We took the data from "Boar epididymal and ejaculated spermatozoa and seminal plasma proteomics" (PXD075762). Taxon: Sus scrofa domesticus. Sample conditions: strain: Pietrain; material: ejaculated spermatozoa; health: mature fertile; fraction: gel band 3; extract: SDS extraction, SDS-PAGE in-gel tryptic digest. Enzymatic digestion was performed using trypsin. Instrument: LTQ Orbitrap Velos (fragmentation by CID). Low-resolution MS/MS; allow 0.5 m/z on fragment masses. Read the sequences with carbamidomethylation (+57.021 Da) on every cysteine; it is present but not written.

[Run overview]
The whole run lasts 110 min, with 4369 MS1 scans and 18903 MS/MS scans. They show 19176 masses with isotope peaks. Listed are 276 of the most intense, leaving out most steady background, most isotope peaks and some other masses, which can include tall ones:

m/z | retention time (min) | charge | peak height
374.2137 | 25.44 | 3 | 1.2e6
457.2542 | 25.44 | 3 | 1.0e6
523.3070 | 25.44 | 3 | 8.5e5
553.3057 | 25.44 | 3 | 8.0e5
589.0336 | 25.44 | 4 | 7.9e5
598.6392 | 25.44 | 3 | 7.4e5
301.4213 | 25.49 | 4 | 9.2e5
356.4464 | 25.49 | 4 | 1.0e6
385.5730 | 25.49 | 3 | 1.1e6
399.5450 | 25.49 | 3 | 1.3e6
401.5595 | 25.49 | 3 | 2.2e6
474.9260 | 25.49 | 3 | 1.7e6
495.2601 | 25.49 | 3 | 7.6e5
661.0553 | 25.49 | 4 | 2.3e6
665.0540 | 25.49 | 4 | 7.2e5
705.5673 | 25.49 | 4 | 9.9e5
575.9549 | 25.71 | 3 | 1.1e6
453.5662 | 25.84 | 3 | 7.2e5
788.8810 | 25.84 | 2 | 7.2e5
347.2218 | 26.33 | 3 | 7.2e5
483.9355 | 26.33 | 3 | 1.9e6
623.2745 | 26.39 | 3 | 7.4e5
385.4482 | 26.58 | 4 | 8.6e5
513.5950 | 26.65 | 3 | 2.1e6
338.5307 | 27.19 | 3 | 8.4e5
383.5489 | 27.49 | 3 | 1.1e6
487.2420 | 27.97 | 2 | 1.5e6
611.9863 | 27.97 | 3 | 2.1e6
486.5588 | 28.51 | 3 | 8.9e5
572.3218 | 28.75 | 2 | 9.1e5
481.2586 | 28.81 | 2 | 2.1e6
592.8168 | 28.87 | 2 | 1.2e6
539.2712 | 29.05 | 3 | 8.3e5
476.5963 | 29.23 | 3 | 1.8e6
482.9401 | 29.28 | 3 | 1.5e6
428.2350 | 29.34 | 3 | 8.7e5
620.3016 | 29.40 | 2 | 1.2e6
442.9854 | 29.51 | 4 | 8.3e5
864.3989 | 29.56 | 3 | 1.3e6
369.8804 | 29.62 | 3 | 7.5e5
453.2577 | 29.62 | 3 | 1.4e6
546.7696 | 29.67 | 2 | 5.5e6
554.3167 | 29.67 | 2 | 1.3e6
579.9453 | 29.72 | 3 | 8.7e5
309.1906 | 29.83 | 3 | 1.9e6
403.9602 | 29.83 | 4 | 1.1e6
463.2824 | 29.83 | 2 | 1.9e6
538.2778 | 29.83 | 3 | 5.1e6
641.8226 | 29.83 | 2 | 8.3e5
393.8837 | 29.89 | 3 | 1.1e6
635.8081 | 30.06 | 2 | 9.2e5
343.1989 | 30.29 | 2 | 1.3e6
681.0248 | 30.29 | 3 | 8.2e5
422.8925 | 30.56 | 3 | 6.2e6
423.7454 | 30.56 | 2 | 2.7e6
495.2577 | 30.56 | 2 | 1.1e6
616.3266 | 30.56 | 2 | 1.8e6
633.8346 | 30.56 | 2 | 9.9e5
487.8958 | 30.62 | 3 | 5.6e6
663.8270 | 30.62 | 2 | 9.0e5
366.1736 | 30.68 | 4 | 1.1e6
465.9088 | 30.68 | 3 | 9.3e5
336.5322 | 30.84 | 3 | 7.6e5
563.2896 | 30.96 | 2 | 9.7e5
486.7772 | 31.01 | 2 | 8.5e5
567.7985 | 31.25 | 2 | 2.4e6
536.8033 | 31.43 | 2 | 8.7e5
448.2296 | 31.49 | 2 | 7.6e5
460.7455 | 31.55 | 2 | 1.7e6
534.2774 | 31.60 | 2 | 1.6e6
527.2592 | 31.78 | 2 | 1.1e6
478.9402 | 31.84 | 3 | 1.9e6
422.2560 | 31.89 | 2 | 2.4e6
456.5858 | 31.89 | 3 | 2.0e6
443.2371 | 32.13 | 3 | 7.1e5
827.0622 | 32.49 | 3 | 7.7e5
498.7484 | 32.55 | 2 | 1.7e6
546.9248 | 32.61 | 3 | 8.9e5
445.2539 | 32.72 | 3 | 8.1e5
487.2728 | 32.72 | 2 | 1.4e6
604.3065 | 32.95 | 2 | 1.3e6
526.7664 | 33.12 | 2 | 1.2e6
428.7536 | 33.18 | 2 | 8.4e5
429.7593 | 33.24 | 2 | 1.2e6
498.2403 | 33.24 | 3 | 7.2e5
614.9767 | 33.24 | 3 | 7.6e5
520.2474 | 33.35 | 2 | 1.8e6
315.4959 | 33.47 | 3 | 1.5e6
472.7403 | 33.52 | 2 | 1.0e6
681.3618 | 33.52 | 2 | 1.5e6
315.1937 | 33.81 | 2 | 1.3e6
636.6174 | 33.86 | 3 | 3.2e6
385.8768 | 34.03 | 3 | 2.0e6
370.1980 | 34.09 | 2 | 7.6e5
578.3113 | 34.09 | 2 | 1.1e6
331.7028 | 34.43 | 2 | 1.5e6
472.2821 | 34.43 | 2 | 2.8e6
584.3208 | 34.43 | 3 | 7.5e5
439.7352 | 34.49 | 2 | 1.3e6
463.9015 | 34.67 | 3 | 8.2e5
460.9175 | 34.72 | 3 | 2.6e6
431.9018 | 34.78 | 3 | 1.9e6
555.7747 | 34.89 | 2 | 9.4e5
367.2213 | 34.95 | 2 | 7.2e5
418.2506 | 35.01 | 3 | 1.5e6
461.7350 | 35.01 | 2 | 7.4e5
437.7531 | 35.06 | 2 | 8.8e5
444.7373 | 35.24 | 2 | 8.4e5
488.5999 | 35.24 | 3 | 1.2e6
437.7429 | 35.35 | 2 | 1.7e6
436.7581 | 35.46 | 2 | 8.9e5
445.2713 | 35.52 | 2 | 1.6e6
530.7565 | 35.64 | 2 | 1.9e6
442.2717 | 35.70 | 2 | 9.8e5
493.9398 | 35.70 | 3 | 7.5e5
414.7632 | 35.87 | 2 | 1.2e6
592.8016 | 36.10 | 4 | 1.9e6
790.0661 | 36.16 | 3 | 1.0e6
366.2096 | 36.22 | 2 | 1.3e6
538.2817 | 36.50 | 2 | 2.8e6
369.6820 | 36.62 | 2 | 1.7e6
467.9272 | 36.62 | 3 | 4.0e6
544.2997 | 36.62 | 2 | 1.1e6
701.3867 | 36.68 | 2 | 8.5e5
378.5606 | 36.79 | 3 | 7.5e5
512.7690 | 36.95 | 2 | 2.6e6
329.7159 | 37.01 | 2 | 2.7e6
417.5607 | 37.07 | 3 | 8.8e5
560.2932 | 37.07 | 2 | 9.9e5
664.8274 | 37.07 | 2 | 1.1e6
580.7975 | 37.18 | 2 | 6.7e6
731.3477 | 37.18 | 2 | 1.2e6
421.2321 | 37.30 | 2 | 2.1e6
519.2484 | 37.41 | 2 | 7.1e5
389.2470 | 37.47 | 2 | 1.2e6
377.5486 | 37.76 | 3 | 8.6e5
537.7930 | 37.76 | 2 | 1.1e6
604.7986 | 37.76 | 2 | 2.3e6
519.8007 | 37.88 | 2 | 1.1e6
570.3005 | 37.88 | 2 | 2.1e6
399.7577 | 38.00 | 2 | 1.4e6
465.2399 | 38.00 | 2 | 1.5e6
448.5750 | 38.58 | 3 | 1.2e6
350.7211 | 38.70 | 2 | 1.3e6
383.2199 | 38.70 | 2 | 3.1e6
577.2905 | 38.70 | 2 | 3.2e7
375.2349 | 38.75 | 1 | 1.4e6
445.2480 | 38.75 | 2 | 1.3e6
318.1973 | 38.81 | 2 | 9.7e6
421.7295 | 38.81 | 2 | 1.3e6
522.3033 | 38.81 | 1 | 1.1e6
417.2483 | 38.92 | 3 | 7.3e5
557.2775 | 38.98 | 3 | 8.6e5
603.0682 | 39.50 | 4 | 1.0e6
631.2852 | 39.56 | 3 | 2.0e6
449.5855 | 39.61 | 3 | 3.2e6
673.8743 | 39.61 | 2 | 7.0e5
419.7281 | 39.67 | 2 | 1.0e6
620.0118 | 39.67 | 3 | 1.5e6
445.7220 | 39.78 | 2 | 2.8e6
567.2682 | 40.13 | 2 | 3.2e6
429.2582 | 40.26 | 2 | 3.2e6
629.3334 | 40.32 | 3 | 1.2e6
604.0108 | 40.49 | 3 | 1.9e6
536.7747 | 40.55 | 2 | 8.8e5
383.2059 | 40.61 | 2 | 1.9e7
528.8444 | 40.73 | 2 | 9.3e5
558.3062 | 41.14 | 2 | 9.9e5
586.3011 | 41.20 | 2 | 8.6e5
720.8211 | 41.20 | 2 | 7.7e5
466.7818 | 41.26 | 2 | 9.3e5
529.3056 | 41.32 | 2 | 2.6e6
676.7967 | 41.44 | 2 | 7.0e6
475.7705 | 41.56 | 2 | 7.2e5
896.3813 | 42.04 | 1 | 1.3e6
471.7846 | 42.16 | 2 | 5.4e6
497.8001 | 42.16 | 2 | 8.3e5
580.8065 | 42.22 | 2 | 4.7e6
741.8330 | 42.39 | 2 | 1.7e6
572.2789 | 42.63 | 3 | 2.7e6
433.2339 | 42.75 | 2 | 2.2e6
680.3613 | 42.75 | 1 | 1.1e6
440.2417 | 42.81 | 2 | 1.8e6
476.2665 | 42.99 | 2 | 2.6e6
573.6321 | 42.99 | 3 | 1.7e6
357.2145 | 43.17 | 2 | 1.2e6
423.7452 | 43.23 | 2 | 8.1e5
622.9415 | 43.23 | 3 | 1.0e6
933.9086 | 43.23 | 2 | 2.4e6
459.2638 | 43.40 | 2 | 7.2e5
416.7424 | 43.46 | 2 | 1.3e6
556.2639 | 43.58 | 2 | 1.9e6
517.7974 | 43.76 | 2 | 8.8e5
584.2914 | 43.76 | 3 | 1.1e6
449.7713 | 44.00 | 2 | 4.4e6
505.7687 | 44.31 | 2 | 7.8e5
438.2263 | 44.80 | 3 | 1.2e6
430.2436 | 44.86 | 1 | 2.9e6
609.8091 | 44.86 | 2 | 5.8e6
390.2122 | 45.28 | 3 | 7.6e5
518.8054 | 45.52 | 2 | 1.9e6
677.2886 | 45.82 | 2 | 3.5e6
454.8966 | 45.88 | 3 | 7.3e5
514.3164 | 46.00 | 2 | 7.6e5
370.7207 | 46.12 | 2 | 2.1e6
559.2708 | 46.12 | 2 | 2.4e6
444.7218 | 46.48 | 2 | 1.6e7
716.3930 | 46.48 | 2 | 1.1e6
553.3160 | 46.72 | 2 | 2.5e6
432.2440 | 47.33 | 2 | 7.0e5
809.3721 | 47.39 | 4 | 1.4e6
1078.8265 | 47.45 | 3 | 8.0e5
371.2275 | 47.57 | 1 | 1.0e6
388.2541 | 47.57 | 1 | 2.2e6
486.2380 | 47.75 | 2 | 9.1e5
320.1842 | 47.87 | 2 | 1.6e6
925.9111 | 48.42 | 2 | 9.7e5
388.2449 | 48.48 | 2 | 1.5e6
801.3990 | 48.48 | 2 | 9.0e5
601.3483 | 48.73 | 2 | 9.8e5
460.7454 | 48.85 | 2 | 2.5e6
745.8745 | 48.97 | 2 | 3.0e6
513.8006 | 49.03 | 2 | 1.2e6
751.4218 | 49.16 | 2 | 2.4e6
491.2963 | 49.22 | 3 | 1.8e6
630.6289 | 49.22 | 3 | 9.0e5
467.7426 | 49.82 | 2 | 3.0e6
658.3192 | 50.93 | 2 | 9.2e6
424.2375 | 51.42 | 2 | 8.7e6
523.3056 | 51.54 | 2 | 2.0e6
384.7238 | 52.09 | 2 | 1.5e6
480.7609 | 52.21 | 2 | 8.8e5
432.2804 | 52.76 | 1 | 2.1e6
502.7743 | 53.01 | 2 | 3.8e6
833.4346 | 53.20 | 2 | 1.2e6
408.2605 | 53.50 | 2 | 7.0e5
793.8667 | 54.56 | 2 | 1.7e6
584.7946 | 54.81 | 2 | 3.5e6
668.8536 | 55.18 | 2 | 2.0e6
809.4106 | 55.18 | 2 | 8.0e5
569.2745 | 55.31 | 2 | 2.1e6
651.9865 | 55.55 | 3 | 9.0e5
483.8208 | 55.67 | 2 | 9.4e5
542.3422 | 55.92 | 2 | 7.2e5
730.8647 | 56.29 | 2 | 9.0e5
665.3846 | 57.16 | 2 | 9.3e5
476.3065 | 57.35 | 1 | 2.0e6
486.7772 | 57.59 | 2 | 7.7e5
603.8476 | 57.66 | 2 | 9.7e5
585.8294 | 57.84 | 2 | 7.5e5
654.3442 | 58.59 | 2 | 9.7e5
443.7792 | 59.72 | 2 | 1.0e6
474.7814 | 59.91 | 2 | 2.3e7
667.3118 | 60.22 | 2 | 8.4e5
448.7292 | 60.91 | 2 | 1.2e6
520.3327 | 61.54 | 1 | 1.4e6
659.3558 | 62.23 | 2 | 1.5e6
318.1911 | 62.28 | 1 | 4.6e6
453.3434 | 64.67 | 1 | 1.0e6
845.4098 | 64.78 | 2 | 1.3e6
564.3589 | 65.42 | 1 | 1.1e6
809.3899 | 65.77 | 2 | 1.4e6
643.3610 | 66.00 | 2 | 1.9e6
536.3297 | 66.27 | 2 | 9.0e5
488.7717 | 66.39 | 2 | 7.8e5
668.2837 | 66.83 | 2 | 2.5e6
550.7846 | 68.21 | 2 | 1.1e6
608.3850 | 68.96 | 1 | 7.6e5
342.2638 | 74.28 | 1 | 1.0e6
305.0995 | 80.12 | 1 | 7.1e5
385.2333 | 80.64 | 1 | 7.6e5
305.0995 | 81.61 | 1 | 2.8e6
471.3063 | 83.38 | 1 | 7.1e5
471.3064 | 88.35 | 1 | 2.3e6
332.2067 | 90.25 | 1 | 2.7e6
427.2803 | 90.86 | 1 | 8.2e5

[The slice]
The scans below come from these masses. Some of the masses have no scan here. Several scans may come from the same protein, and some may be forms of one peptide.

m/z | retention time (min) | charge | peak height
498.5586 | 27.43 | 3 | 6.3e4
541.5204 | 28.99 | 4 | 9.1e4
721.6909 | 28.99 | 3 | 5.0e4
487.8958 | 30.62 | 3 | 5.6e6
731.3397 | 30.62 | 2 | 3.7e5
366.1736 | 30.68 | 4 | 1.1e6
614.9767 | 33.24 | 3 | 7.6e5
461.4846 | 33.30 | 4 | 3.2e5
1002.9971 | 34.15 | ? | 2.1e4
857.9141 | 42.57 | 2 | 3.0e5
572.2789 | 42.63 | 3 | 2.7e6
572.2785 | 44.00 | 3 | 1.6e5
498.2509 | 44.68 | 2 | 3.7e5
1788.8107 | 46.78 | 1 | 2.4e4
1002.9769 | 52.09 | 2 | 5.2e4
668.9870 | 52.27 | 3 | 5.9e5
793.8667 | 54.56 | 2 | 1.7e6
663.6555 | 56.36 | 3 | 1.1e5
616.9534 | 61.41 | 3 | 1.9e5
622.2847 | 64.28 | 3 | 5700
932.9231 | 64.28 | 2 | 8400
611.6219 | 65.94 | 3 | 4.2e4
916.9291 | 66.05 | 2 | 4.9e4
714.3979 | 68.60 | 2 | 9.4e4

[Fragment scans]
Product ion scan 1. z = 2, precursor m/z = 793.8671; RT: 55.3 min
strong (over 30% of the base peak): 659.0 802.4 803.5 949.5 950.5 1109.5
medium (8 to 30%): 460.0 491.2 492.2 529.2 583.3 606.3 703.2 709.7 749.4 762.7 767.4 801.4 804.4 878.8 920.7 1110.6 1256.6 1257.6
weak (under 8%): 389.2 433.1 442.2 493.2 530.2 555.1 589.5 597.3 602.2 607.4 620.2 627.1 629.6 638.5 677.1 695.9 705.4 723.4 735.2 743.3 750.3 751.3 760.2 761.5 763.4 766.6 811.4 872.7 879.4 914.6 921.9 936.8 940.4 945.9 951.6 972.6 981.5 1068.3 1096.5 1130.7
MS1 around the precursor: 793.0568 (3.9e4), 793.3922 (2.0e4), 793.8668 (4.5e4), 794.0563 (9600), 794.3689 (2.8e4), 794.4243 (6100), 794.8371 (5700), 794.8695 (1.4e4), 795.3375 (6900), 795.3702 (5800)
Peaks accounted for: [(491.2, "y(4)"), (606.3, "y(5)"), (607.4, "y(5) iso1"), (620.2, "b(6)-H2O"), (705.4, "y(6)"), (743.3, "y(13)++"), (767.4, "b(7)-H2O"), (802.4, "y(7)"), (803.5, "y(7) iso1"), (949.5, "y(8)"), (950.5, "y(8) iso1"), (981.5, "b(9)"), (1096.5, "b(10)"), (1109.5, "y(9)"), (1110.6, "y(9) iso1"), (1256.6, "y(10)"), (1257.6, "y(10) iso1")]
Matches: {"TTGAFCFPVDSQTR": "high, 99%"}
Protein: Polycystin family receptor for egg jelly (A0A8D0Z542)

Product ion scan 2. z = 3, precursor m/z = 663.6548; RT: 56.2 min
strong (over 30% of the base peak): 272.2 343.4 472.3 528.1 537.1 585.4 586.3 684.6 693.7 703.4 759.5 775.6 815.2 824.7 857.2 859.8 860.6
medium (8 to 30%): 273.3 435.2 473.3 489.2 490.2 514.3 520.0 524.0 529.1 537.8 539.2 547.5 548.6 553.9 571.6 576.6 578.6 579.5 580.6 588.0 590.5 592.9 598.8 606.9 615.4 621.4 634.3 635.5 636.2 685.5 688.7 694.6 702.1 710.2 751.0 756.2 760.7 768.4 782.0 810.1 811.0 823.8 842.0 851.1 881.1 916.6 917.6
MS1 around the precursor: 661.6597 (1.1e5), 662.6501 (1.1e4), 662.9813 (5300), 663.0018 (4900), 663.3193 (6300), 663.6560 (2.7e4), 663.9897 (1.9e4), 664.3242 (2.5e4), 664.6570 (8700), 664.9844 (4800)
Peaks accounted for: [(272.2, "y(2)"), (343.4, "y(3)"), (472.3, "y(4)"), (473.3, "y(4) iso1"), (537.1, "b(10)++"), (585.4, "y(5)"), (588.0, "b(11)++"), (684.6, "y(6)"), (685.5, "y(6) iso1"), (759.5, "b(14)++"), (815.2, "y(7) or b(15)-H2O++"), (859.8, "b(16)++"), (916.6, "y(8)")]
Matches: {"RAGDSPECTVTMVLEAPR": "high, 99%"}
Protein: Polycystin family receptor for egg jelly (A0A8D0Z542)

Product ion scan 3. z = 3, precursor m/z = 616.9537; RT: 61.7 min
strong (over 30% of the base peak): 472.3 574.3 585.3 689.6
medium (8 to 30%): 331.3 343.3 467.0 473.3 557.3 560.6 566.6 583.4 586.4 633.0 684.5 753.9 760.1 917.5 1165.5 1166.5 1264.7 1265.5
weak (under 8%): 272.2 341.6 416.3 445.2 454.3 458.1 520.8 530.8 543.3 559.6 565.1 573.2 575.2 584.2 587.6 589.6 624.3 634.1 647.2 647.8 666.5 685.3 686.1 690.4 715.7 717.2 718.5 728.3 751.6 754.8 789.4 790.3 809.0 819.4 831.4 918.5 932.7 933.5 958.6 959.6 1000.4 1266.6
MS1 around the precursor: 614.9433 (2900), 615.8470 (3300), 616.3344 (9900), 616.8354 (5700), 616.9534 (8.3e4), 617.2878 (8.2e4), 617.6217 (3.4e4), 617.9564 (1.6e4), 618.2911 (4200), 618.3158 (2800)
Against scan 2, this peptide measures about 140.10 Da lighter. Recurring here: that scan's y(2), y(3), y(4), y(5) and y(6). Moved by the same mass, divided by the ion's charge: scan 2's b(14)++ to 689.6 (b(13)++ here), b(16)++ to 789.4 (b(15)++ here).
Peaks accounted for: [(272.2, "y(2)"), (343.3, "y(3)"), (416.3, "y(7)++"), (454.3, "y(4)-H2O"), (467.0, "y(8)++"), (472.3, "y(4)"), (473.3, "y(4) iso1"), (557.3, "b(6)"), (566.6, "y(10)++"), (574.3, "b(11)-H2O++"), (583.4, "b(11)++"), (585.3, "y(5)"), (586.4, "y(5) iso1"), (633.0, "b(12)++"), (666.5, "y(6)-H2O"), (684.5, "y(6)"), (689.6, "b(13)++"), (717.2, "b(7)"), (753.9, "b(14)++"), (760.1, "y(13)++"), (789.4, "b(15)++"), (831.4, "y(7)"), (917.5, "b(9)"), (918.5, "b(9) iso1"), (932.7, "y(8)"), (1165.5, "b(11)"), (1166.5, "b(11) iso1"), (1264.7, "b(12)"), (1265.5, "b(12) iso1")]
Matches: {"AGDSPECTVTM(+15.99)VLEAPR": "high, 99%"}
Protein: Polycystin family receptor for egg jelly (A0A8D0Z542)

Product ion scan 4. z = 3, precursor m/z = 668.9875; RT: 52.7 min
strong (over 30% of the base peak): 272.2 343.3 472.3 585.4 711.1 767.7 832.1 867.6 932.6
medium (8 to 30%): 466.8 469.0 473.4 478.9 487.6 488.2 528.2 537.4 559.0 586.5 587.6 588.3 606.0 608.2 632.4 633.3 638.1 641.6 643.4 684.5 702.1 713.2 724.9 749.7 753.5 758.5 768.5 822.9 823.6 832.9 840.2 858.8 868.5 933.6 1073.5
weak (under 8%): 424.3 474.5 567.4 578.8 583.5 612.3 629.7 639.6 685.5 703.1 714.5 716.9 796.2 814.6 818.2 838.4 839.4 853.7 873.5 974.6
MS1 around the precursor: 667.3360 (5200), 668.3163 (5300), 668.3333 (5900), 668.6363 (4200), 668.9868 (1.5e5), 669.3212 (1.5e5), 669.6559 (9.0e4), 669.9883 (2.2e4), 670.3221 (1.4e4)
Relative to scan 2, this peptide measures about 16.00 Da heavier. Shared peaks include that scan's b(10)++, y(2), y(3), y(4), y(5) and y(6). Shifted by that mass, divided by the ion's charge: that scan's b(14)++ to 767.7, b(16)++ to 867.6, y(8) to 932.6.
Peaks accounted for: [(272.2, "y(2)"), (343.3, "y(3)"), (466.8, "y(8)++"), (472.3, "y(4)"), (473.4, "y(4) iso1"), (478.9, "b(9)-H2O++"), (537.4, "b(10)++"), (578.8, "b(11)-H2O++"), (585.4, "y(5)"), (586.5, "y(5) iso1"), (684.5, "y(6)"), (685.5, "y(6) iso1"), (702.1, "b(13)-H2O++"), (711.1, "b(13)++"), (758.5, "b(14)-H2O++"), (767.7, "b(14)++"), (822.9, "b(15)-H2O++"), (832.1, "b(15)++"), (867.6, "b(16)++"), (873.5, "b(8)"), (932.6, "y(8)"), (933.6, "y(8) iso1"), (974.6, "b(9)"), (1073.5, "b(10)")]
Matches: {"RAGDSPECTVTM(+15.99)VLEAPR": "high, 99%"}
Protein: Polycystin family receptor for egg jelly (A0A8D0Z542)

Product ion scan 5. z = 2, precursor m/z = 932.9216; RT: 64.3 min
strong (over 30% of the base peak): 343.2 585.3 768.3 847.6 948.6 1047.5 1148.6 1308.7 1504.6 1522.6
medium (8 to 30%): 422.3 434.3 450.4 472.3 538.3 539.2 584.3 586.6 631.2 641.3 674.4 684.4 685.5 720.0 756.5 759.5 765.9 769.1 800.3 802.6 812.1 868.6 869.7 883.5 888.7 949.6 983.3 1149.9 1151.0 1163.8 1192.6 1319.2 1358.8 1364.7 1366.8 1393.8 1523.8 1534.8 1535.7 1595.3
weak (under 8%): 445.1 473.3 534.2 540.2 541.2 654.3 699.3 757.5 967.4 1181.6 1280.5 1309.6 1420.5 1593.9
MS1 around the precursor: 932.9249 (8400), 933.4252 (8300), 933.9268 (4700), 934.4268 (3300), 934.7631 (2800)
Against scan 3, the neutral mass is about 15.99 Da heavier. Shared peaks include that scan's y(3), y(4), y(5) and y(6). Shifted by that mass, divided by the ion's charge: that scan's b(11) to 1181.6, b(12) to 1280.5, y(7) to 847.6, y(8) to 948.6, y(13)++ to 768.3.
Peaks accounted for: [(343.2, "y(3)"), (472.3, "y(4)"), (473.3, "y(4) iso1"), (539.2, "b(6)-H2O"), (540.2, "b(6)-H2O iso1"), (585.3, "y(5)"), (684.4, "y(6)"), (685.5, "y(6) iso1"), (699.3, "b(7)-H2O"), (768.3, "y(13)++"), (800.3, "b(8)-H2O"), (802.6, "y(14)-H2O++"), (847.6, "y(7)"), (948.6, "y(8)"), (949.6, "y(8) iso1"), (1047.5, "y(9)"), (1148.6, "y(10)"), (1181.6, "b(11)"), (1280.5, "b(12)"), (1308.7, "y(11)"), (1309.6, "y(11) iso1"), (1393.8, "b(13)"), (1420.5, "y(12)-NH3"), (1504.6, "b(14)-H2O"), (1522.6, "b(14)"), (1534.8, "y(13)"), (1535.7, "y(13) iso1"), (1593.9, "b(15)")]
Matches: {"AGDSPECTVTM(+31.99)VLEAPR": "fairly high, 90%"}
Protein: Polycystin family receptor for egg jelly (A0A8D0Z542)

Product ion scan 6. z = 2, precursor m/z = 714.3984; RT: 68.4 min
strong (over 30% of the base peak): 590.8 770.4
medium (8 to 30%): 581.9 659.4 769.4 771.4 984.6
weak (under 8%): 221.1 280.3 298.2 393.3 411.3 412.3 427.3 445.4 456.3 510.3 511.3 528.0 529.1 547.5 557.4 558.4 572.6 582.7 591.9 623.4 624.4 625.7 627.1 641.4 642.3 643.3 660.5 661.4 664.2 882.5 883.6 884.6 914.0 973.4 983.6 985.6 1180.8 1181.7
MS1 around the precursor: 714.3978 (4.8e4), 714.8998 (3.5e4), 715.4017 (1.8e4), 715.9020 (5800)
Peaks accounted for: [(456.3, "y(4)"), (557.4, "y(5)"), (558.4, "y(5) iso1"), (590.8, "y(11)++"), (641.4, "b(6)-H2O"), (659.4, "b(6)"), (769.4, "y(7)"), (882.5, "y(8)"), (983.6, "y(9)")]
Matches: {"TFPVTLPDTPLAR": "high, 99%"}
Protein: Polycystin family receptor for egg jelly (A0A8D0Z542)

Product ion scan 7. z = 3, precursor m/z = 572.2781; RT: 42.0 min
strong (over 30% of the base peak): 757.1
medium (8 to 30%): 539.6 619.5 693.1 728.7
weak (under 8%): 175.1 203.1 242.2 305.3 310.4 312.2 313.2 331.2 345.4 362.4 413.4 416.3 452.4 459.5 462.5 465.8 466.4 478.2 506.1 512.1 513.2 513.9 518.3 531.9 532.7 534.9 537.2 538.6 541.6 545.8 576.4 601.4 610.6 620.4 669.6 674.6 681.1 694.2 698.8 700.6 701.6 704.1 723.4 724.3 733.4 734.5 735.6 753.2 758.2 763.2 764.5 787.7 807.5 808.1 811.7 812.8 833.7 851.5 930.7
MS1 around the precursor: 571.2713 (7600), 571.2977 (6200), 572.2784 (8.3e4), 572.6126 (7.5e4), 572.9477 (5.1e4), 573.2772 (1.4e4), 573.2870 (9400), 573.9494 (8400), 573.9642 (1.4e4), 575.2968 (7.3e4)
Against scan 1, this peptide measures about 128.09 Da heavier. Shifted by that mass, divided by the ion's charge: that scan's y(4) to 619.5 (y(5) here), y(5) to 734.5 (y(6) here), y(7) to 930.7 (y(8) here), y(13)++ to 807.5 (y(14)++ here).
Peaks accounted for: [(203.1, "b(2)"), (310.4, "y(5)++"), (462.5, "y(11)+++"), (465.8, "y(8)++"), (539.6, "y(9)++"), (619.5, "y(5)"), (620.4, "y(5) iso1"), (693.1, "y(11)++"), (728.7, "y(12)++"), (734.5, "y(6)"), (735.6, "y(6) iso1"), (757.1, "y(13)++"), (807.5, "y(14)++"), (930.7, "y(8)")]
Matches: {"TTGAFCFPVDSQTRK": "high, 99%"}
Protein: Polycystin family receptor for egg jelly (A0A8D0Z542)

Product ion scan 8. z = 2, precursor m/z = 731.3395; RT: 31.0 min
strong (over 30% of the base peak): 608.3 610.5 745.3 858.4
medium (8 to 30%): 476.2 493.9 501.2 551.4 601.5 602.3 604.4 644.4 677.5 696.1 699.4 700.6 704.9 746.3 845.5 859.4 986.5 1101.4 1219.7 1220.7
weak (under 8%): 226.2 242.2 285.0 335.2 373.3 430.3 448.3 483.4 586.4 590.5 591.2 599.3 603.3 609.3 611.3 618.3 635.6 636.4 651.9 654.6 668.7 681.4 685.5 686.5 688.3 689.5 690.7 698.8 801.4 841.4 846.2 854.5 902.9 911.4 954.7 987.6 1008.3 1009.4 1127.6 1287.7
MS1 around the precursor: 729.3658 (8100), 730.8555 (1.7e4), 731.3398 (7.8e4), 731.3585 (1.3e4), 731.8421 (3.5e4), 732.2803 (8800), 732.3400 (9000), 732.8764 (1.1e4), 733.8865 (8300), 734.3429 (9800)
Peaks accounted for: [(335.2, "y(2)"), (373.3, "y(5)++"), (430.3, "y(3)-H2O"), (448.3, "y(3)"), (476.2, "b(4)"), (493.9, "y(7)++"), (551.4, "y(8)++"), (586.4, "b(5)-H2O"), (591.2, "y(4)-NH3"), (604.4, "b(5)"), (608.3, "y(4)"), (609.3, "y(4) iso1"), (644.4, "y(9)++ or b(10)++"), (699.4, "b(6)-H2O"), (745.3, "y(5)"), (746.3, "y(5) iso1"), (841.4, "y(6)-NH3"), (854.5, "b(7)"), (858.4, "y(6)"), (859.4, "y(6) iso1"), (986.5, "y(7)"), (987.6, "y(7) iso1"), (1101.4, "y(8)"), (1127.6, "b(9)")]
Matches: {"SSWDKIHCICR": "high, 99%"}
Protein: Polycystin family receptor for egg jelly (A0A8D0Z542)

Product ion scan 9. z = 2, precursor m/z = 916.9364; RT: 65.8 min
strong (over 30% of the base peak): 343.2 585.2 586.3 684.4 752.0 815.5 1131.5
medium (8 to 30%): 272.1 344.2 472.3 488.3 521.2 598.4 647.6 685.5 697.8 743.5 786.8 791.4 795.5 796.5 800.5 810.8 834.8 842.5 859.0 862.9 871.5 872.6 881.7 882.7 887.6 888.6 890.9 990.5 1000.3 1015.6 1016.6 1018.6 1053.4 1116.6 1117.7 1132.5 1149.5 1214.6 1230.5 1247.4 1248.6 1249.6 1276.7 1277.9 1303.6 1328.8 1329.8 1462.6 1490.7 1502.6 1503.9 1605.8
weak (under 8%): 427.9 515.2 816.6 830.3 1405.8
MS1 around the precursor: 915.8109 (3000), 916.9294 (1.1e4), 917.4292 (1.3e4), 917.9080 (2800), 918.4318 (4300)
Relative to scan 3, the neutral mass is about 15.98 Da lighter. Recurring here: scan 3's y(2), y(3), y(4), y(5) and y(6). Shifted by that mass, divided by the ion's charge: scan 3's b(11) to 1149.5, b(12) to 1248.6, y(7) to 815.5, y(13)++ to 752.0.
Peaks accounted for: [(272.1, "y(2)"), (343.2, "y(3)"), (472.3, "y(4)"), (585.2, "y(5)"), (586.3, "y(5) iso1"), (684.4, "y(6)"), (685.5, "y(6) iso1"), (752.0, "y(13)++"), (795.5, "y(14)++"), (815.5, "y(7)"), (816.6, "y(7) iso1"), (881.7, "y(16)++"), (1015.6, "y(9)"), (1016.6, "y(9) iso1"), (1116.6, "y(10)"), (1131.5, "b(11)-H2O"), (1132.5, "b(11)-H2O iso1"), (1149.5, "b(11)"), (1230.5, "b(12)-H2O"), (1248.6, "b(12)"), (1249.6, "b(12) iso1"), (1276.7, "y(11)"), (1405.8, "y(12)"), (1490.7, "b(14)"), (1502.6, "y(13)")]
Matches: {"AGDSPECTVTMVLEAPR": "fairly high, 90%"}
Protein: Polycystin family receptor for egg jelly (A0A8D0Z542)

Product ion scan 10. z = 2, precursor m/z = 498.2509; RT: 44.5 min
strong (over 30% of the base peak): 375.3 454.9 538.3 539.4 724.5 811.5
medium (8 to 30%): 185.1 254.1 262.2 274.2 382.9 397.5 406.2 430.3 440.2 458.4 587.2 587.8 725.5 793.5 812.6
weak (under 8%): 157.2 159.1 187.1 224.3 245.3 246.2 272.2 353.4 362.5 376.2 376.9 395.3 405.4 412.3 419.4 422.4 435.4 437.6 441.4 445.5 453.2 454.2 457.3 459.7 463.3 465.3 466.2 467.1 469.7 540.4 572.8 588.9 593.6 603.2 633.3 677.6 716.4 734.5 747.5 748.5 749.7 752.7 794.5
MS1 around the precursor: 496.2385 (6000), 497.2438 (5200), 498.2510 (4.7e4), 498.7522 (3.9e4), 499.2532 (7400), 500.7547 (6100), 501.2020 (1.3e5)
Peaks accounted for: [(159.1, "imm(W)"), (185.1, "b(2)"), (254.1, "b(3)-H2O"), (262.2, "y(2)"), (272.2, "b(3)"), (375.3, "y(3)"), (376.2, "y(3) iso1"), (397.5, "y(6)-H2O++"), (406.2, "y(6)++"), (430.3, "a(4)"), (440.2, "b(4)-H2O"), (441.4, "b(4)-H2O iso1"), (454.9, "y(7)++"), (458.4, "b(4)"), (538.3, "y(4)"), (539.4, "y(4) iso1"), (603.2, "b(5)-H2O"), (716.4, "b(6)-H2O"), (724.5, "y(5)"), (725.5, "y(5) iso1"), (734.5, "b(6)"), (793.5, "y(6)-H2O or a(7)"), (811.5, "y(6)"), (812.6, "y(6) iso1")]
Matches: {"SPSWYLSR": "high, 99%"}
Protein: Polycystin family receptor for egg jelly (A0A8D0Z542)

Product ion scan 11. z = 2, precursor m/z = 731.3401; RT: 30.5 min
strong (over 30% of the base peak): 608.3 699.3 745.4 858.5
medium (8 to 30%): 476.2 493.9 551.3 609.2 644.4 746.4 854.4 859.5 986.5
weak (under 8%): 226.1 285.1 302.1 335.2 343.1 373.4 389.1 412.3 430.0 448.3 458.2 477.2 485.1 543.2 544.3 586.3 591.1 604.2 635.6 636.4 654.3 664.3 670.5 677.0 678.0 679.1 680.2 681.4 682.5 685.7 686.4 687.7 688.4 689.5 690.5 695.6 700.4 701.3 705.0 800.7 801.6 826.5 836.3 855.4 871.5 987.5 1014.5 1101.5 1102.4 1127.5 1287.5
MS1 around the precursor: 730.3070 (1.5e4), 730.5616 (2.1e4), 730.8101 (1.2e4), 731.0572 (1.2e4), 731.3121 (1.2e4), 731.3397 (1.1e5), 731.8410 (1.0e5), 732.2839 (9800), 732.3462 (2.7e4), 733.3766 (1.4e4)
Same precursor as scan 8. The peaks in common include scan 8's y(2), y(4), y(5), y(6), y(7), y(7)++, y(8) and y(8)++.
Peaks accounted for: [(335.2, "y(2)"), (343.1, "b(3)-H2O"), (458.2, "b(4)-H2O"), (476.2, "b(4)"), (477.2, "b(4) iso1"), (493.9, "y(7)++"), (551.3, "y(8)++"), (586.3, "b(5)-H2O"), (604.2, "b(5)"), (608.3, "y(4)"), (609.2, "y(4) iso1"), (644.4, "y(9)++ or b(10)++"), (699.3, "b(6)-H2O"), (745.4, "y(5)"), (746.4, "y(5) iso1"), (826.5, "a(7)"), (854.4, "b(7)"), (855.4, "b(7) iso1"), (858.5, "y(6)"), (859.5, "y(6) iso1"), (986.5, "y(7)"), (987.5, "y(7) iso1"), (1014.5, "b(8)"), (1101.5, "y(8)"), (1102.4, "y(8) iso1"), (1127.5, "b(9)")]
Matches: {"SSWDKIHCICR": "high, 99%"}
Protein: Polycystin family receptor for egg jelly (A0A8D0Z542)

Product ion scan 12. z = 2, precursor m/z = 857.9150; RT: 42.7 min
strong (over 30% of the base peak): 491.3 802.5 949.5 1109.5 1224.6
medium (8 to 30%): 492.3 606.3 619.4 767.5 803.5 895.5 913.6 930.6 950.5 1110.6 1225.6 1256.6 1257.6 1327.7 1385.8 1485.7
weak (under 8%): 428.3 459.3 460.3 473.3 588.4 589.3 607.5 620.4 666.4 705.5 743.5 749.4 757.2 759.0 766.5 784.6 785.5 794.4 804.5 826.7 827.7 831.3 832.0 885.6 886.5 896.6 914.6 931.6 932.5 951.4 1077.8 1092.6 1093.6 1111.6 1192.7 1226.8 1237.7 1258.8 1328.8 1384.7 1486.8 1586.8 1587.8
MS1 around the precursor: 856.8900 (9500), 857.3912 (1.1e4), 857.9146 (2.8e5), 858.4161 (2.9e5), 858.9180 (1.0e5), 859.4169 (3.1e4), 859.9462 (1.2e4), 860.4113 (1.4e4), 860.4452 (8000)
Compared with scan 1, this peptide measures about 128.10 Da heavier. Recurring here: scan 1's y(4), y(6), y(7), y(8), y(9), y(10) and y(13)++. Shifted by that mass: that scan's b(10) to 1224.6 (b(11) here).
Peaks accounted for: [(459.3, "b(5)"), (473.3, "y(4)-H2O"), (491.3, "y(4)"), (492.3, "y(4) iso1"), (606.3, "y(5) or b(6)"), (705.5, "y(6)"), (743.5, "y(13)++"), (749.4, "b(7)-NH3"), (766.5, "b(7)"), (802.5, "y(7)"), (803.5, "y(7) iso1"), (885.6, "a(8)"), (895.5, "b(8)-H2O"), (913.6, "b(8)"), (914.6, "b(8) iso1"), (949.5, "y(8)"), (950.5, "y(8) iso1"), (1109.5, "y(9)"), (1110.6, "y(9) iso1"), (1224.6, "b(11)"), (1225.6, "b(11) iso1"), (1256.6, "y(10)"), (1257.6, "y(10) iso1"), (1327.7, "y(11)"), (1328.8, "y(11) iso1"), (1384.7, "y(12)"), (1485.7, "y(13)"), (1486.8, "y(13) iso1"), (1586.8, "y(14)"), (1587.8, "y(14) iso1")]
Matches: {"KTTGAFCFPVDSQTR": "high, 99%"}
Protein: Polycystin family receptor for egg jelly (A0A8D0Z542)

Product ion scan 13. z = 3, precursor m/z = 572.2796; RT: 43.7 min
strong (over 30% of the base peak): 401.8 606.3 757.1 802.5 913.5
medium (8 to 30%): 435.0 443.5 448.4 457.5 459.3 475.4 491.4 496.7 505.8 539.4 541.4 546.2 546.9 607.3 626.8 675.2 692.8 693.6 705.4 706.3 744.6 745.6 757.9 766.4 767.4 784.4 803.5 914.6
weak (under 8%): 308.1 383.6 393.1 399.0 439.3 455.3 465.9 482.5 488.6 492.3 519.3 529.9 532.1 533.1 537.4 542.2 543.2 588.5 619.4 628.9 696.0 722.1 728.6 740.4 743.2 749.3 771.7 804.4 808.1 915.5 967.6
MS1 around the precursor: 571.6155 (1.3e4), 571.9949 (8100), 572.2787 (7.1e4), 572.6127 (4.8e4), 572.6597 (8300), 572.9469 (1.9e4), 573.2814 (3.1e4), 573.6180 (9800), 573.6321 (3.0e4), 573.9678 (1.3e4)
Same neutral mass as scan 12, in a different charge state. The peaks in common include that scan's b(5), b(7), b(8), y(4), y(6) and y(7).
Peaks accounted for: [(383.6, "b(7)++"), (401.8, "y(7)++"), (448.4, "b(8)-H2O++"), (457.5, "b(8)++"), (459.3, "b(5)"), (475.4, "y(8)++"), (491.4, "y(4)"), (492.3, "y(4) iso1"), (496.7, "b(9)-H2O++"), (505.8, "b(9)++"), (606.3, "y(5) or b(6)"), (628.9, "y(10)++"), (692.8, "y(12)++"), (705.4, "y(6)"), (706.3, "y(6) iso1"), (766.4, "b(7)"), (767.4, "b(7) iso1"), (802.5, "y(7)"), (803.5, "y(7) iso1"), (913.5, "b(8)"), (914.6, "b(8) iso1")]
Matches: {"KTTGAFCFPVDSQTR": "high, 99%"}
Protein: Polycystin family receptor for egg jelly (A0A8D0Z542)

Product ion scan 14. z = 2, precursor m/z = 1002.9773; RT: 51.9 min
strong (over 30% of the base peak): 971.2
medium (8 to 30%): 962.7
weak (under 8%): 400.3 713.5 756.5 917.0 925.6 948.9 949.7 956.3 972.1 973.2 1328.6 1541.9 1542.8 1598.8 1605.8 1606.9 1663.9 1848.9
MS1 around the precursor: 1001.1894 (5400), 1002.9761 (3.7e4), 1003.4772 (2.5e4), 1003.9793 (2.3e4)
Peaks accounted for: [(400.3, "b(4)"), (713.5, "b(7)"), (1605.8, "y(14)"), (1606.9, "y(14) iso1")]
Matches: {"RAGDSPECTVTM(+15.99)VLEAPR": "low, 60%", "another sequence or form": "low, 40%"}
Protein: Polycystin family receptor for egg jelly (A0A8D0Z542), if the peptide is right

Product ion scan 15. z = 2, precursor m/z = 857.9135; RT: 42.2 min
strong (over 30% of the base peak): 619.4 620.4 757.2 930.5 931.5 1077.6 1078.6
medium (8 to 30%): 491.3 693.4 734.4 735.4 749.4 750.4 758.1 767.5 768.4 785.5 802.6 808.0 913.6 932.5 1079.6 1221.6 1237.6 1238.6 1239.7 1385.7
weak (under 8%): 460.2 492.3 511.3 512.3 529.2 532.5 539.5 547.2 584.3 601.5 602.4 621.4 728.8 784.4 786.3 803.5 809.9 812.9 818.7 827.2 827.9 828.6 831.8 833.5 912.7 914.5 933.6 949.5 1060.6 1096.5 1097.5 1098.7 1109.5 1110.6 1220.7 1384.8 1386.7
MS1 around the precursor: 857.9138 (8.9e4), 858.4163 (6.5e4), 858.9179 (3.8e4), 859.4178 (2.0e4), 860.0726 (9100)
The same neutral mass as scan 7, at another charge and at about the same time. Shared peaks include that scan's y(5), y(6), y(8), y(9)++ and y(13)++.
Peaks accounted for: [(460.2, "b(5)-H2O"), (532.5, "y(4)"), (539.5, "y(9)++"), (602.4, "y(5)-NH3"), (619.4, "y(5)"), (734.4, "y(6)"), (757.2, "y(13)++"), (767.5, "b(7)-H2O"), (785.5, "b(7)"), (786.3, "b(7) iso1"), (833.5, "y(7)"), (930.5, "y(8)"), (1060.6, "y(9)-NH3"), (1077.6, "y(9)"), (1096.5, "b(10)"), (1237.6, "y(10)"), (1384.8, "y(11)")]
Matches: {"TTGAFCFPVDSQTRK": "high, 99%"}
Protein: Polycystin family receptor for egg jelly (A0A8D0Z542)

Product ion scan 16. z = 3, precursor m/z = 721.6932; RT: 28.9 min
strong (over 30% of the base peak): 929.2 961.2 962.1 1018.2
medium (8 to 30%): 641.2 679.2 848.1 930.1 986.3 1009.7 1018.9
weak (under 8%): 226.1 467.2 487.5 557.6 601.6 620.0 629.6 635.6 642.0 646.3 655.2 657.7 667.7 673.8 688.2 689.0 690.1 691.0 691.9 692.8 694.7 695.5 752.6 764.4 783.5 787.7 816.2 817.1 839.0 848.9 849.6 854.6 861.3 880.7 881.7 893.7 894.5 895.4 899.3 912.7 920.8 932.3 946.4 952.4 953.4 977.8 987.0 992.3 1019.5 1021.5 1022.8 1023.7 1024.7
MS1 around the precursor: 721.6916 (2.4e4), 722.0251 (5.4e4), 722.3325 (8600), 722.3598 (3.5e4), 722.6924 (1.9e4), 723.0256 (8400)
Peaks accounted for: [(487.5, "y(4)"), (601.6, "y(5)"), (641.2, "y(15)+++"), (679.2, "y(16)+++"), (848.1, "y(13)++"), (893.7, "y(7)"), (912.7, "y(14)++"), (961.2, "y(15)++"), (986.3, "b(16)-H2O++"), (1018.2, "y(16)++")]
Matches: {"KNPEEM(+15.99)QRLQEYNAQLR": "high, 99%"}
Protein: Polycystin family receptor for egg jelly (A0A8D0Z542)

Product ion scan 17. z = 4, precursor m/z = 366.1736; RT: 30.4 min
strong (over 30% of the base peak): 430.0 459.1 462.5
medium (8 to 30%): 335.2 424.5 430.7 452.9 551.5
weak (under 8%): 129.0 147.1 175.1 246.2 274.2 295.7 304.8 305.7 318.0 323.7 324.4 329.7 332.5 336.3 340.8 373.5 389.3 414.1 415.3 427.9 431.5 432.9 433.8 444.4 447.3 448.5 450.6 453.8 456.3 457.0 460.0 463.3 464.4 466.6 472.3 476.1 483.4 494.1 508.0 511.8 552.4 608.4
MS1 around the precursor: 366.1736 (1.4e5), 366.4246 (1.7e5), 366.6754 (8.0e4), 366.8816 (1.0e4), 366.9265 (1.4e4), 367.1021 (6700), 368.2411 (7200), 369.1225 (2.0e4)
Same neutral mass as scan 11, at another charge and at about the same time. The peaks in common include scan 11's y(2), y(4) and y(8)++.
Peaks accounted for: [(147.1, "a(2)"), (335.2, "y(2)"), (373.5, "y(5)++"), (427.9, "b(7)++"), (459.1, "y(10)+++"), (551.5, "y(8)++"), (608.4, "y(4)")]
Matches: {"SSWDKIHCICR": "high, 99%"}
Protein: Polycystin family receptor for egg jelly (A0A8D0Z542)

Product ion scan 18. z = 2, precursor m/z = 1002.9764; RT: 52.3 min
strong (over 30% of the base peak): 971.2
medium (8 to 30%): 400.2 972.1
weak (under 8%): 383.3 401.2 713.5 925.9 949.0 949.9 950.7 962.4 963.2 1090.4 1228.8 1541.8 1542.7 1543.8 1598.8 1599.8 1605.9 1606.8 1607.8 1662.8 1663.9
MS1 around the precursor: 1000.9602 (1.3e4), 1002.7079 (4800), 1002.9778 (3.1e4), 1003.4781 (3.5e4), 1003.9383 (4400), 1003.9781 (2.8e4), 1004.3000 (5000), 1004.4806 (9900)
Peaks accounted for: [(383.3, "b(4)-NH3"), (400.2, "b(4)"), (401.2, "b(4) iso1"), (713.5, "b(7)"), (1605.9, "y(14)"), (1606.8, "y(14) iso1"), (1662.8, "b(15)"), (1663.9, "b(15) iso1")]
Matches: {"RAGDSPECTVTM(+15.99)VLEAPR": "low, 60%", "another sequence or form": "low, 40%"}
Protein: Polycystin family receptor for egg jelly (A0A8D0Z542), if the peptide is right

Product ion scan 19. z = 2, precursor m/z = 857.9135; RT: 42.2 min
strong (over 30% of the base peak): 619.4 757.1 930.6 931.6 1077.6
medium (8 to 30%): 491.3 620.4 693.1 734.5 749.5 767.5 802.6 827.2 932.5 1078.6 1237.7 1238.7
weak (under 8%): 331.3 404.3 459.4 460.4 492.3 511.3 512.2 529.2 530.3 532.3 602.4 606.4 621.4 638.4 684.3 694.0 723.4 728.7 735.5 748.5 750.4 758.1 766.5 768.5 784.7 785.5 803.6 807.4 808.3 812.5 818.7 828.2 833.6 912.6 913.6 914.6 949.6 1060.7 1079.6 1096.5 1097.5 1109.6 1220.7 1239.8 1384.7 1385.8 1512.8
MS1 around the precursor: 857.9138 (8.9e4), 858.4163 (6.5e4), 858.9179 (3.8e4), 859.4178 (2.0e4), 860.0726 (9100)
The same precursor as scan 15 and at about the same time. Recurring here: scan 15's y(5), y(6), y(7), y(8), y(9), y(10), y(11) and y(13)++.
Peaks accounted for: [(331.3, "b(4)"), (404.3, "y(3)"), (460.4, "b(5)-H2O"), (532.3, "y(4)"), (602.4, "y(5)-NH3"), (619.4, "y(5)"), (638.4, "b(6)"), (693.1, "y(11)++"), (734.5, "y(6)"), (735.5, "y(6) iso1"), (757.1, "y(13)++"), (767.5, "b(7)-H2O"), (768.5, "b(7)-H2O iso1"), (807.4, "y(14)++"), (833.6, "y(7)"), (912.6, "y(8)-H2O"), (930.6, "y(8)"), (931.6, "y(8) iso1"), (1060.7, "y(9)-NH3"), (1077.6, "y(9)"), (1078.6, "y(9) iso1"), (1096.5, "b(10)"), (1097.5, "b(10) iso1"), (1237.7, "y(10)"), (1238.7, "y(10) iso1"), (1384.7, "y(11)"), (1385.8, "y(11) iso1"), (1512.8, "y(13)")]
Matches: {"TTGAFCFPVDSQTRK": "high, 99%"}
Protein: Polycystin family receptor for egg jelly (A0A8D0Z542)

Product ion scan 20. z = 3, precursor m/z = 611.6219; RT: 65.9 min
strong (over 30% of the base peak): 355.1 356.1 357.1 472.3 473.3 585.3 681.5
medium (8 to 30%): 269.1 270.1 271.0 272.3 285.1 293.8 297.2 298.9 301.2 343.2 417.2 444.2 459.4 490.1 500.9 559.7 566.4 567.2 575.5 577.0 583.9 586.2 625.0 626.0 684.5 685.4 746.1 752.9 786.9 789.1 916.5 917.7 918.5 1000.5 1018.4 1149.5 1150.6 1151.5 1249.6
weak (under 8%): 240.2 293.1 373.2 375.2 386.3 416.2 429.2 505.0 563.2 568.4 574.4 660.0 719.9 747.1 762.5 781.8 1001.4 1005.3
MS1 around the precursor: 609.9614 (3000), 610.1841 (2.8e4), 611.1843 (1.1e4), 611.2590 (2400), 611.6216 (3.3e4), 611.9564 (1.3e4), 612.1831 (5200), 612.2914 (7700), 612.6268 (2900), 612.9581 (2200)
The same neutral mass as scan 9, at another charge and at about the same time. Recurring here: scan 9's b(11), y(2), y(3), y(4), y(5) and y(6).
Peaks accounted for: [(272.3, "y(2)"), (293.1, "y(5)++"), (343.2, "y(3)"), (459.4, "b(9)++"), (472.3, "y(4)"), (500.9, "b(10)-H2O++"), (566.4, "b(11)-H2O++"), (575.5, "b(11)++"), (585.3, "y(5)"), (586.2, "y(5) iso1"), (625.0, "b(12)++"), (681.5, "b(13)++"), (684.5, "y(6)"), (746.1, "b(14)++"), (781.8, "b(15)++"), (916.5, "y(8)"), (1018.4, "b(10)"), (1149.5, "b(11)"), (1150.6, "b(11) iso1")]
Matches: {"AGDSPECTVTMVLEAPR": "fairly high, 90%"}
Protein: Polycystin family receptor for egg jelly (A0A8D0Z542)

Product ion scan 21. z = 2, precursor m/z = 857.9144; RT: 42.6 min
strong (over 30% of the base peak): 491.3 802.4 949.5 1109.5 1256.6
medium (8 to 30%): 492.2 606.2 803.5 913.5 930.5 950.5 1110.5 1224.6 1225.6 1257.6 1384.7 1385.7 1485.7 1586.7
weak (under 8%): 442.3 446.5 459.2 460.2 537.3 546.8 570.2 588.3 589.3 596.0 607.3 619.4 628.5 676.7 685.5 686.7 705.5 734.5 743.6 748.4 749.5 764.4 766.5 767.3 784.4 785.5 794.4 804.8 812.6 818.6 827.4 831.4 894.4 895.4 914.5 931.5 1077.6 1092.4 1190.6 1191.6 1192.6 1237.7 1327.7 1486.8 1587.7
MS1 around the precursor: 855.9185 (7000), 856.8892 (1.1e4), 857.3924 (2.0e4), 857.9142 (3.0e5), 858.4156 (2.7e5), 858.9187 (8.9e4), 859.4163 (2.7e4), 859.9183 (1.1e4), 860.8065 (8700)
Same precursor as scan 12 and at about the same time. Shared peaks include that scan's y(7), y(8), y(9), y(10), y(11), y(12), y(13) and y(14).
Peaks accounted for: [(442.3, "b(5)-NH3"), (459.2, "b(5)"), (491.3, "y(4)"), (492.2, "y(4) iso1"), (606.2, "y(5)"), (607.3, "y(5) iso1"), (705.5, "y(6)"), (748.4, "b(7)-H2O"), (749.5, "b(7)-NH3"), (766.5, "b(7)"), (784.4, "y(7)-H2O"), (802.4, "y(7)"), (803.5, "y(7) iso1"), (895.4, "b(8)-H2O"), (913.5, "b(8)"), (914.5, "b(8) iso1"), (949.5, "y(8)"), (950.5, "y(8) iso1"), (1109.5, "y(9)"), (1110.5, "y(9) iso1"), (1224.6, "b(11)"), (1225.6, "b(11) iso1"), (1256.6, "y(10)"), (1257.6, "y(10) iso1"), (1327.7, "y(11)"), (1384.7, "y(12)"), (1385.7, "y(12) iso1"), (1485.7, "y(13)"), (1486.8, "y(13) iso1"), (1586.7, "y(14)"), (1587.7, "y(14) iso1")]
Matches: {"KTTGAFCFPVDSQTR": "high, 99%"}
Protein: Polycystin family receptor for egg jelly (A0A8D0Z542)

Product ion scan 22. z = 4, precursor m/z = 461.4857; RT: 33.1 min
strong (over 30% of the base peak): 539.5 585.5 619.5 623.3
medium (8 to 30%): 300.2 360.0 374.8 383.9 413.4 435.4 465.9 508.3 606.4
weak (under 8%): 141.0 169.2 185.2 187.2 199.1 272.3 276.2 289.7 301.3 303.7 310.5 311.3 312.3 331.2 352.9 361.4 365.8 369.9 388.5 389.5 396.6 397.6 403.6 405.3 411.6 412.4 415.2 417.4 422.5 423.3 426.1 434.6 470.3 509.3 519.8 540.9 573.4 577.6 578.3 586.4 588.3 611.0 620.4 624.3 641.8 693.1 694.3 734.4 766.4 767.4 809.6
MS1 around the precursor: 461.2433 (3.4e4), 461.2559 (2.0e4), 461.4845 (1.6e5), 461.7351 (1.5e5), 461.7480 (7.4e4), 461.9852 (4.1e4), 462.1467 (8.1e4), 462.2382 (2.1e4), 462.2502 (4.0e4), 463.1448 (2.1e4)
Against scan 13, this peptide measures about 128.10 Da heavier. The peaks in common include that scan's b(7) and b(7)++. Moved by the same mass, divided by the ion's charge: scan 13's y(7)++ to 465.9 (y(8)++ here), y(8)++ to 539.5 (y(9)++ here).
Peaks accounted for: [(331.2, "b(3)"), (360.0, "y(9)+++"), (374.8, "b(7)-H2O++"), (383.9, "b(7)++"), (413.4, "y(10)+++"), (465.9, "y(8)++"), (539.5, "y(9)++"), (606.4, "b(6)"), (619.5, "y(5) or y(10)++"), (734.4, "y(6)"), (766.4, "b(7)"), (767.4, "b(7) iso1")]
Matches: {"KTTGAFCFPVDSQTRK": "high, 99%"}
Protein: Polycystin family receptor for egg jelly (A0A8D0Z542)

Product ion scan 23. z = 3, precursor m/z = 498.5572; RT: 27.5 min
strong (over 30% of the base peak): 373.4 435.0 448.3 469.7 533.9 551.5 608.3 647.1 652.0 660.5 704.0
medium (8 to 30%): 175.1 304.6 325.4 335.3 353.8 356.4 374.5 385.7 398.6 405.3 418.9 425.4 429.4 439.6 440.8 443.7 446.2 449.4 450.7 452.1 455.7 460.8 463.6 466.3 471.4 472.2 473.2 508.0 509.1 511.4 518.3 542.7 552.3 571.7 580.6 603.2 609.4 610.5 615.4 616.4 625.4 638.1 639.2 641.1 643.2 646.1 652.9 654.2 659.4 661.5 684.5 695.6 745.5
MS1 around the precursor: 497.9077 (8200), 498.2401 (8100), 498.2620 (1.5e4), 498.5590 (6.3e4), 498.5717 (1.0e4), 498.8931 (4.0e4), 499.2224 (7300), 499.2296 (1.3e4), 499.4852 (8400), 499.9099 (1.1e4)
Relative to scan 11, the neutral mass is about 31.98 Da heavier. Recurring here: that scan's y(2), y(4), y(5) and y(8)++.
Peaks accounted for: [(175.1, "y(1) or b(2)"), (335.3, "y(2)"), (373.4, "y(5)++"), (443.7, "b(7)++"), (448.3, "y(3)"), (469.7, "y(10)+++"), (551.5, "y(8)++"), (580.6, "b(9)++"), (608.3, "y(4)"), (609.4, "y(4) iso1"), (660.5, "y(9)++ or b(10)++"), (704.0, "y(10)++"), (745.5, "y(5)")]
Matches: {"SSW(+31.99)DKIHCICR": "fairly high, 90%"}
Protein: Polycystin family receptor for egg jelly (A0A8D0Z542)

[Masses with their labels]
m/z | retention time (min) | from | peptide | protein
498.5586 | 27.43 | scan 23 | SSW(+31.99)DKIHCICR | Polycystin family receptor for egg jelly (A0A8D0Z542)
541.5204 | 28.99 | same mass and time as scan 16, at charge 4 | KNPEEM(+15.99)QRLQEYNAQLR | Polycystin family receptor for egg jelly (A0A8D0Z542)
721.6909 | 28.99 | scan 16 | KNPEEM(+15.99)QRLQEYNAQLR | Polycystin family receptor for egg jelly (A0A8D0Z542)
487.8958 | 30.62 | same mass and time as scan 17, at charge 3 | SSWDKIHCICR | Polycystin family receptor for egg jelly (A0A8D0Z542)
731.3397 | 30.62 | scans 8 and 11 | SSWDKIHCICR | Polycystin family receptor for egg jelly (A0A8D0Z542)
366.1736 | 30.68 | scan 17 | SSWDKIHCICR | Polycystin family receptor for egg jelly (A0A8D0Z542)
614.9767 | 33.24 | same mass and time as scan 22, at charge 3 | KTTGAFCFPVDSQTRK | Polycystin family receptor for egg jelly (A0A8D0Z542)
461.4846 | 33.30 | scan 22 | KTTGAFCFPVDSQTRK | Polycystin family receptor for egg jelly (A0A8D0Z542)
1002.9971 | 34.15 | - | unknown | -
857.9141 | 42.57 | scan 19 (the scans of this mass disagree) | TTGAFCFPVDSQTRK | Polycystin family receptor for egg jelly (A0A8D0Z542)
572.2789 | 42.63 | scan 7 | TTGAFCFPVDSQTRK | Polycystin family receptor for egg jelly (A0A8D0Z542)
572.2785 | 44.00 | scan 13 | KTTGAFCFPVDSQTR | Polycystin family receptor for egg jelly (A0A8D0Z542)
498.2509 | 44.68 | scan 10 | SPSWYLSR | Polycystin family receptor for egg jelly (A0A8D0Z542)
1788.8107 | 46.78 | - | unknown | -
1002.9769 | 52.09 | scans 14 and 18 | RAGDSPECTVTM(+15.99)VLEAPR (uncertain) | Polycystin family receptor for egg jelly (A0A8D0Z542), if the peptide is right
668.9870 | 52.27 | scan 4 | RAGDSPECTVTM(+15.99)VLEAPR | Polycystin family receptor for egg jelly (A0A8D0Z542)
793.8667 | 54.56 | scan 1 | TTGAFCFPVDSQTR | Polycystin family receptor for egg jelly (A0A8D0Z542)
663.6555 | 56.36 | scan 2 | RAGDSPECTVTMVLEAPR | Polycystin family receptor for egg jelly (A0A8D0Z542)
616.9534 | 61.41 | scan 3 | AGDSPECTVTM(+15.99)VLEAPR | Polycystin family receptor for egg jelly (A0A8D0Z542)
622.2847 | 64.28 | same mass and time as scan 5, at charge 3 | AGDSPECTVTM(+31.99)VLEAPR | Polycystin family receptor for egg jelly (A0A8D0Z542)
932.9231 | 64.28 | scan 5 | AGDSPECTVTM(+31.99)VLEAPR | Polycystin family receptor for egg jelly (A0A8D0Z542)
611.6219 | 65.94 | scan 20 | AGDSPECTVTMVLEAPR | Polycystin family receptor for egg jelly (A0A8D0Z542)
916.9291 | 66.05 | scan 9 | AGDSPECTVTMVLEAPR | Polycystin family receptor for egg jelly (A0A8D0Z542)
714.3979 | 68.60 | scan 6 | TFPVTLPDTPLAR | Polycystin family receptor for egg jelly (A0A8D0Z542)

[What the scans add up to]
- Scans 1, 2, 3, 4, 5, 6, 7, 8, 9, 10, 11, 12, 13, 15, 16, 17, 19, 20, 21, 22 and 23: 10 peptides of Polycystin family receptor for egg jelly (A0A8D0Z542). These scans cover residues 980-995, 1069-1086, 1126-1136, 1307-1314, 1343-1355 and 1668-1684 of its 2256 residues. Scans 14 and 18 may belong here too.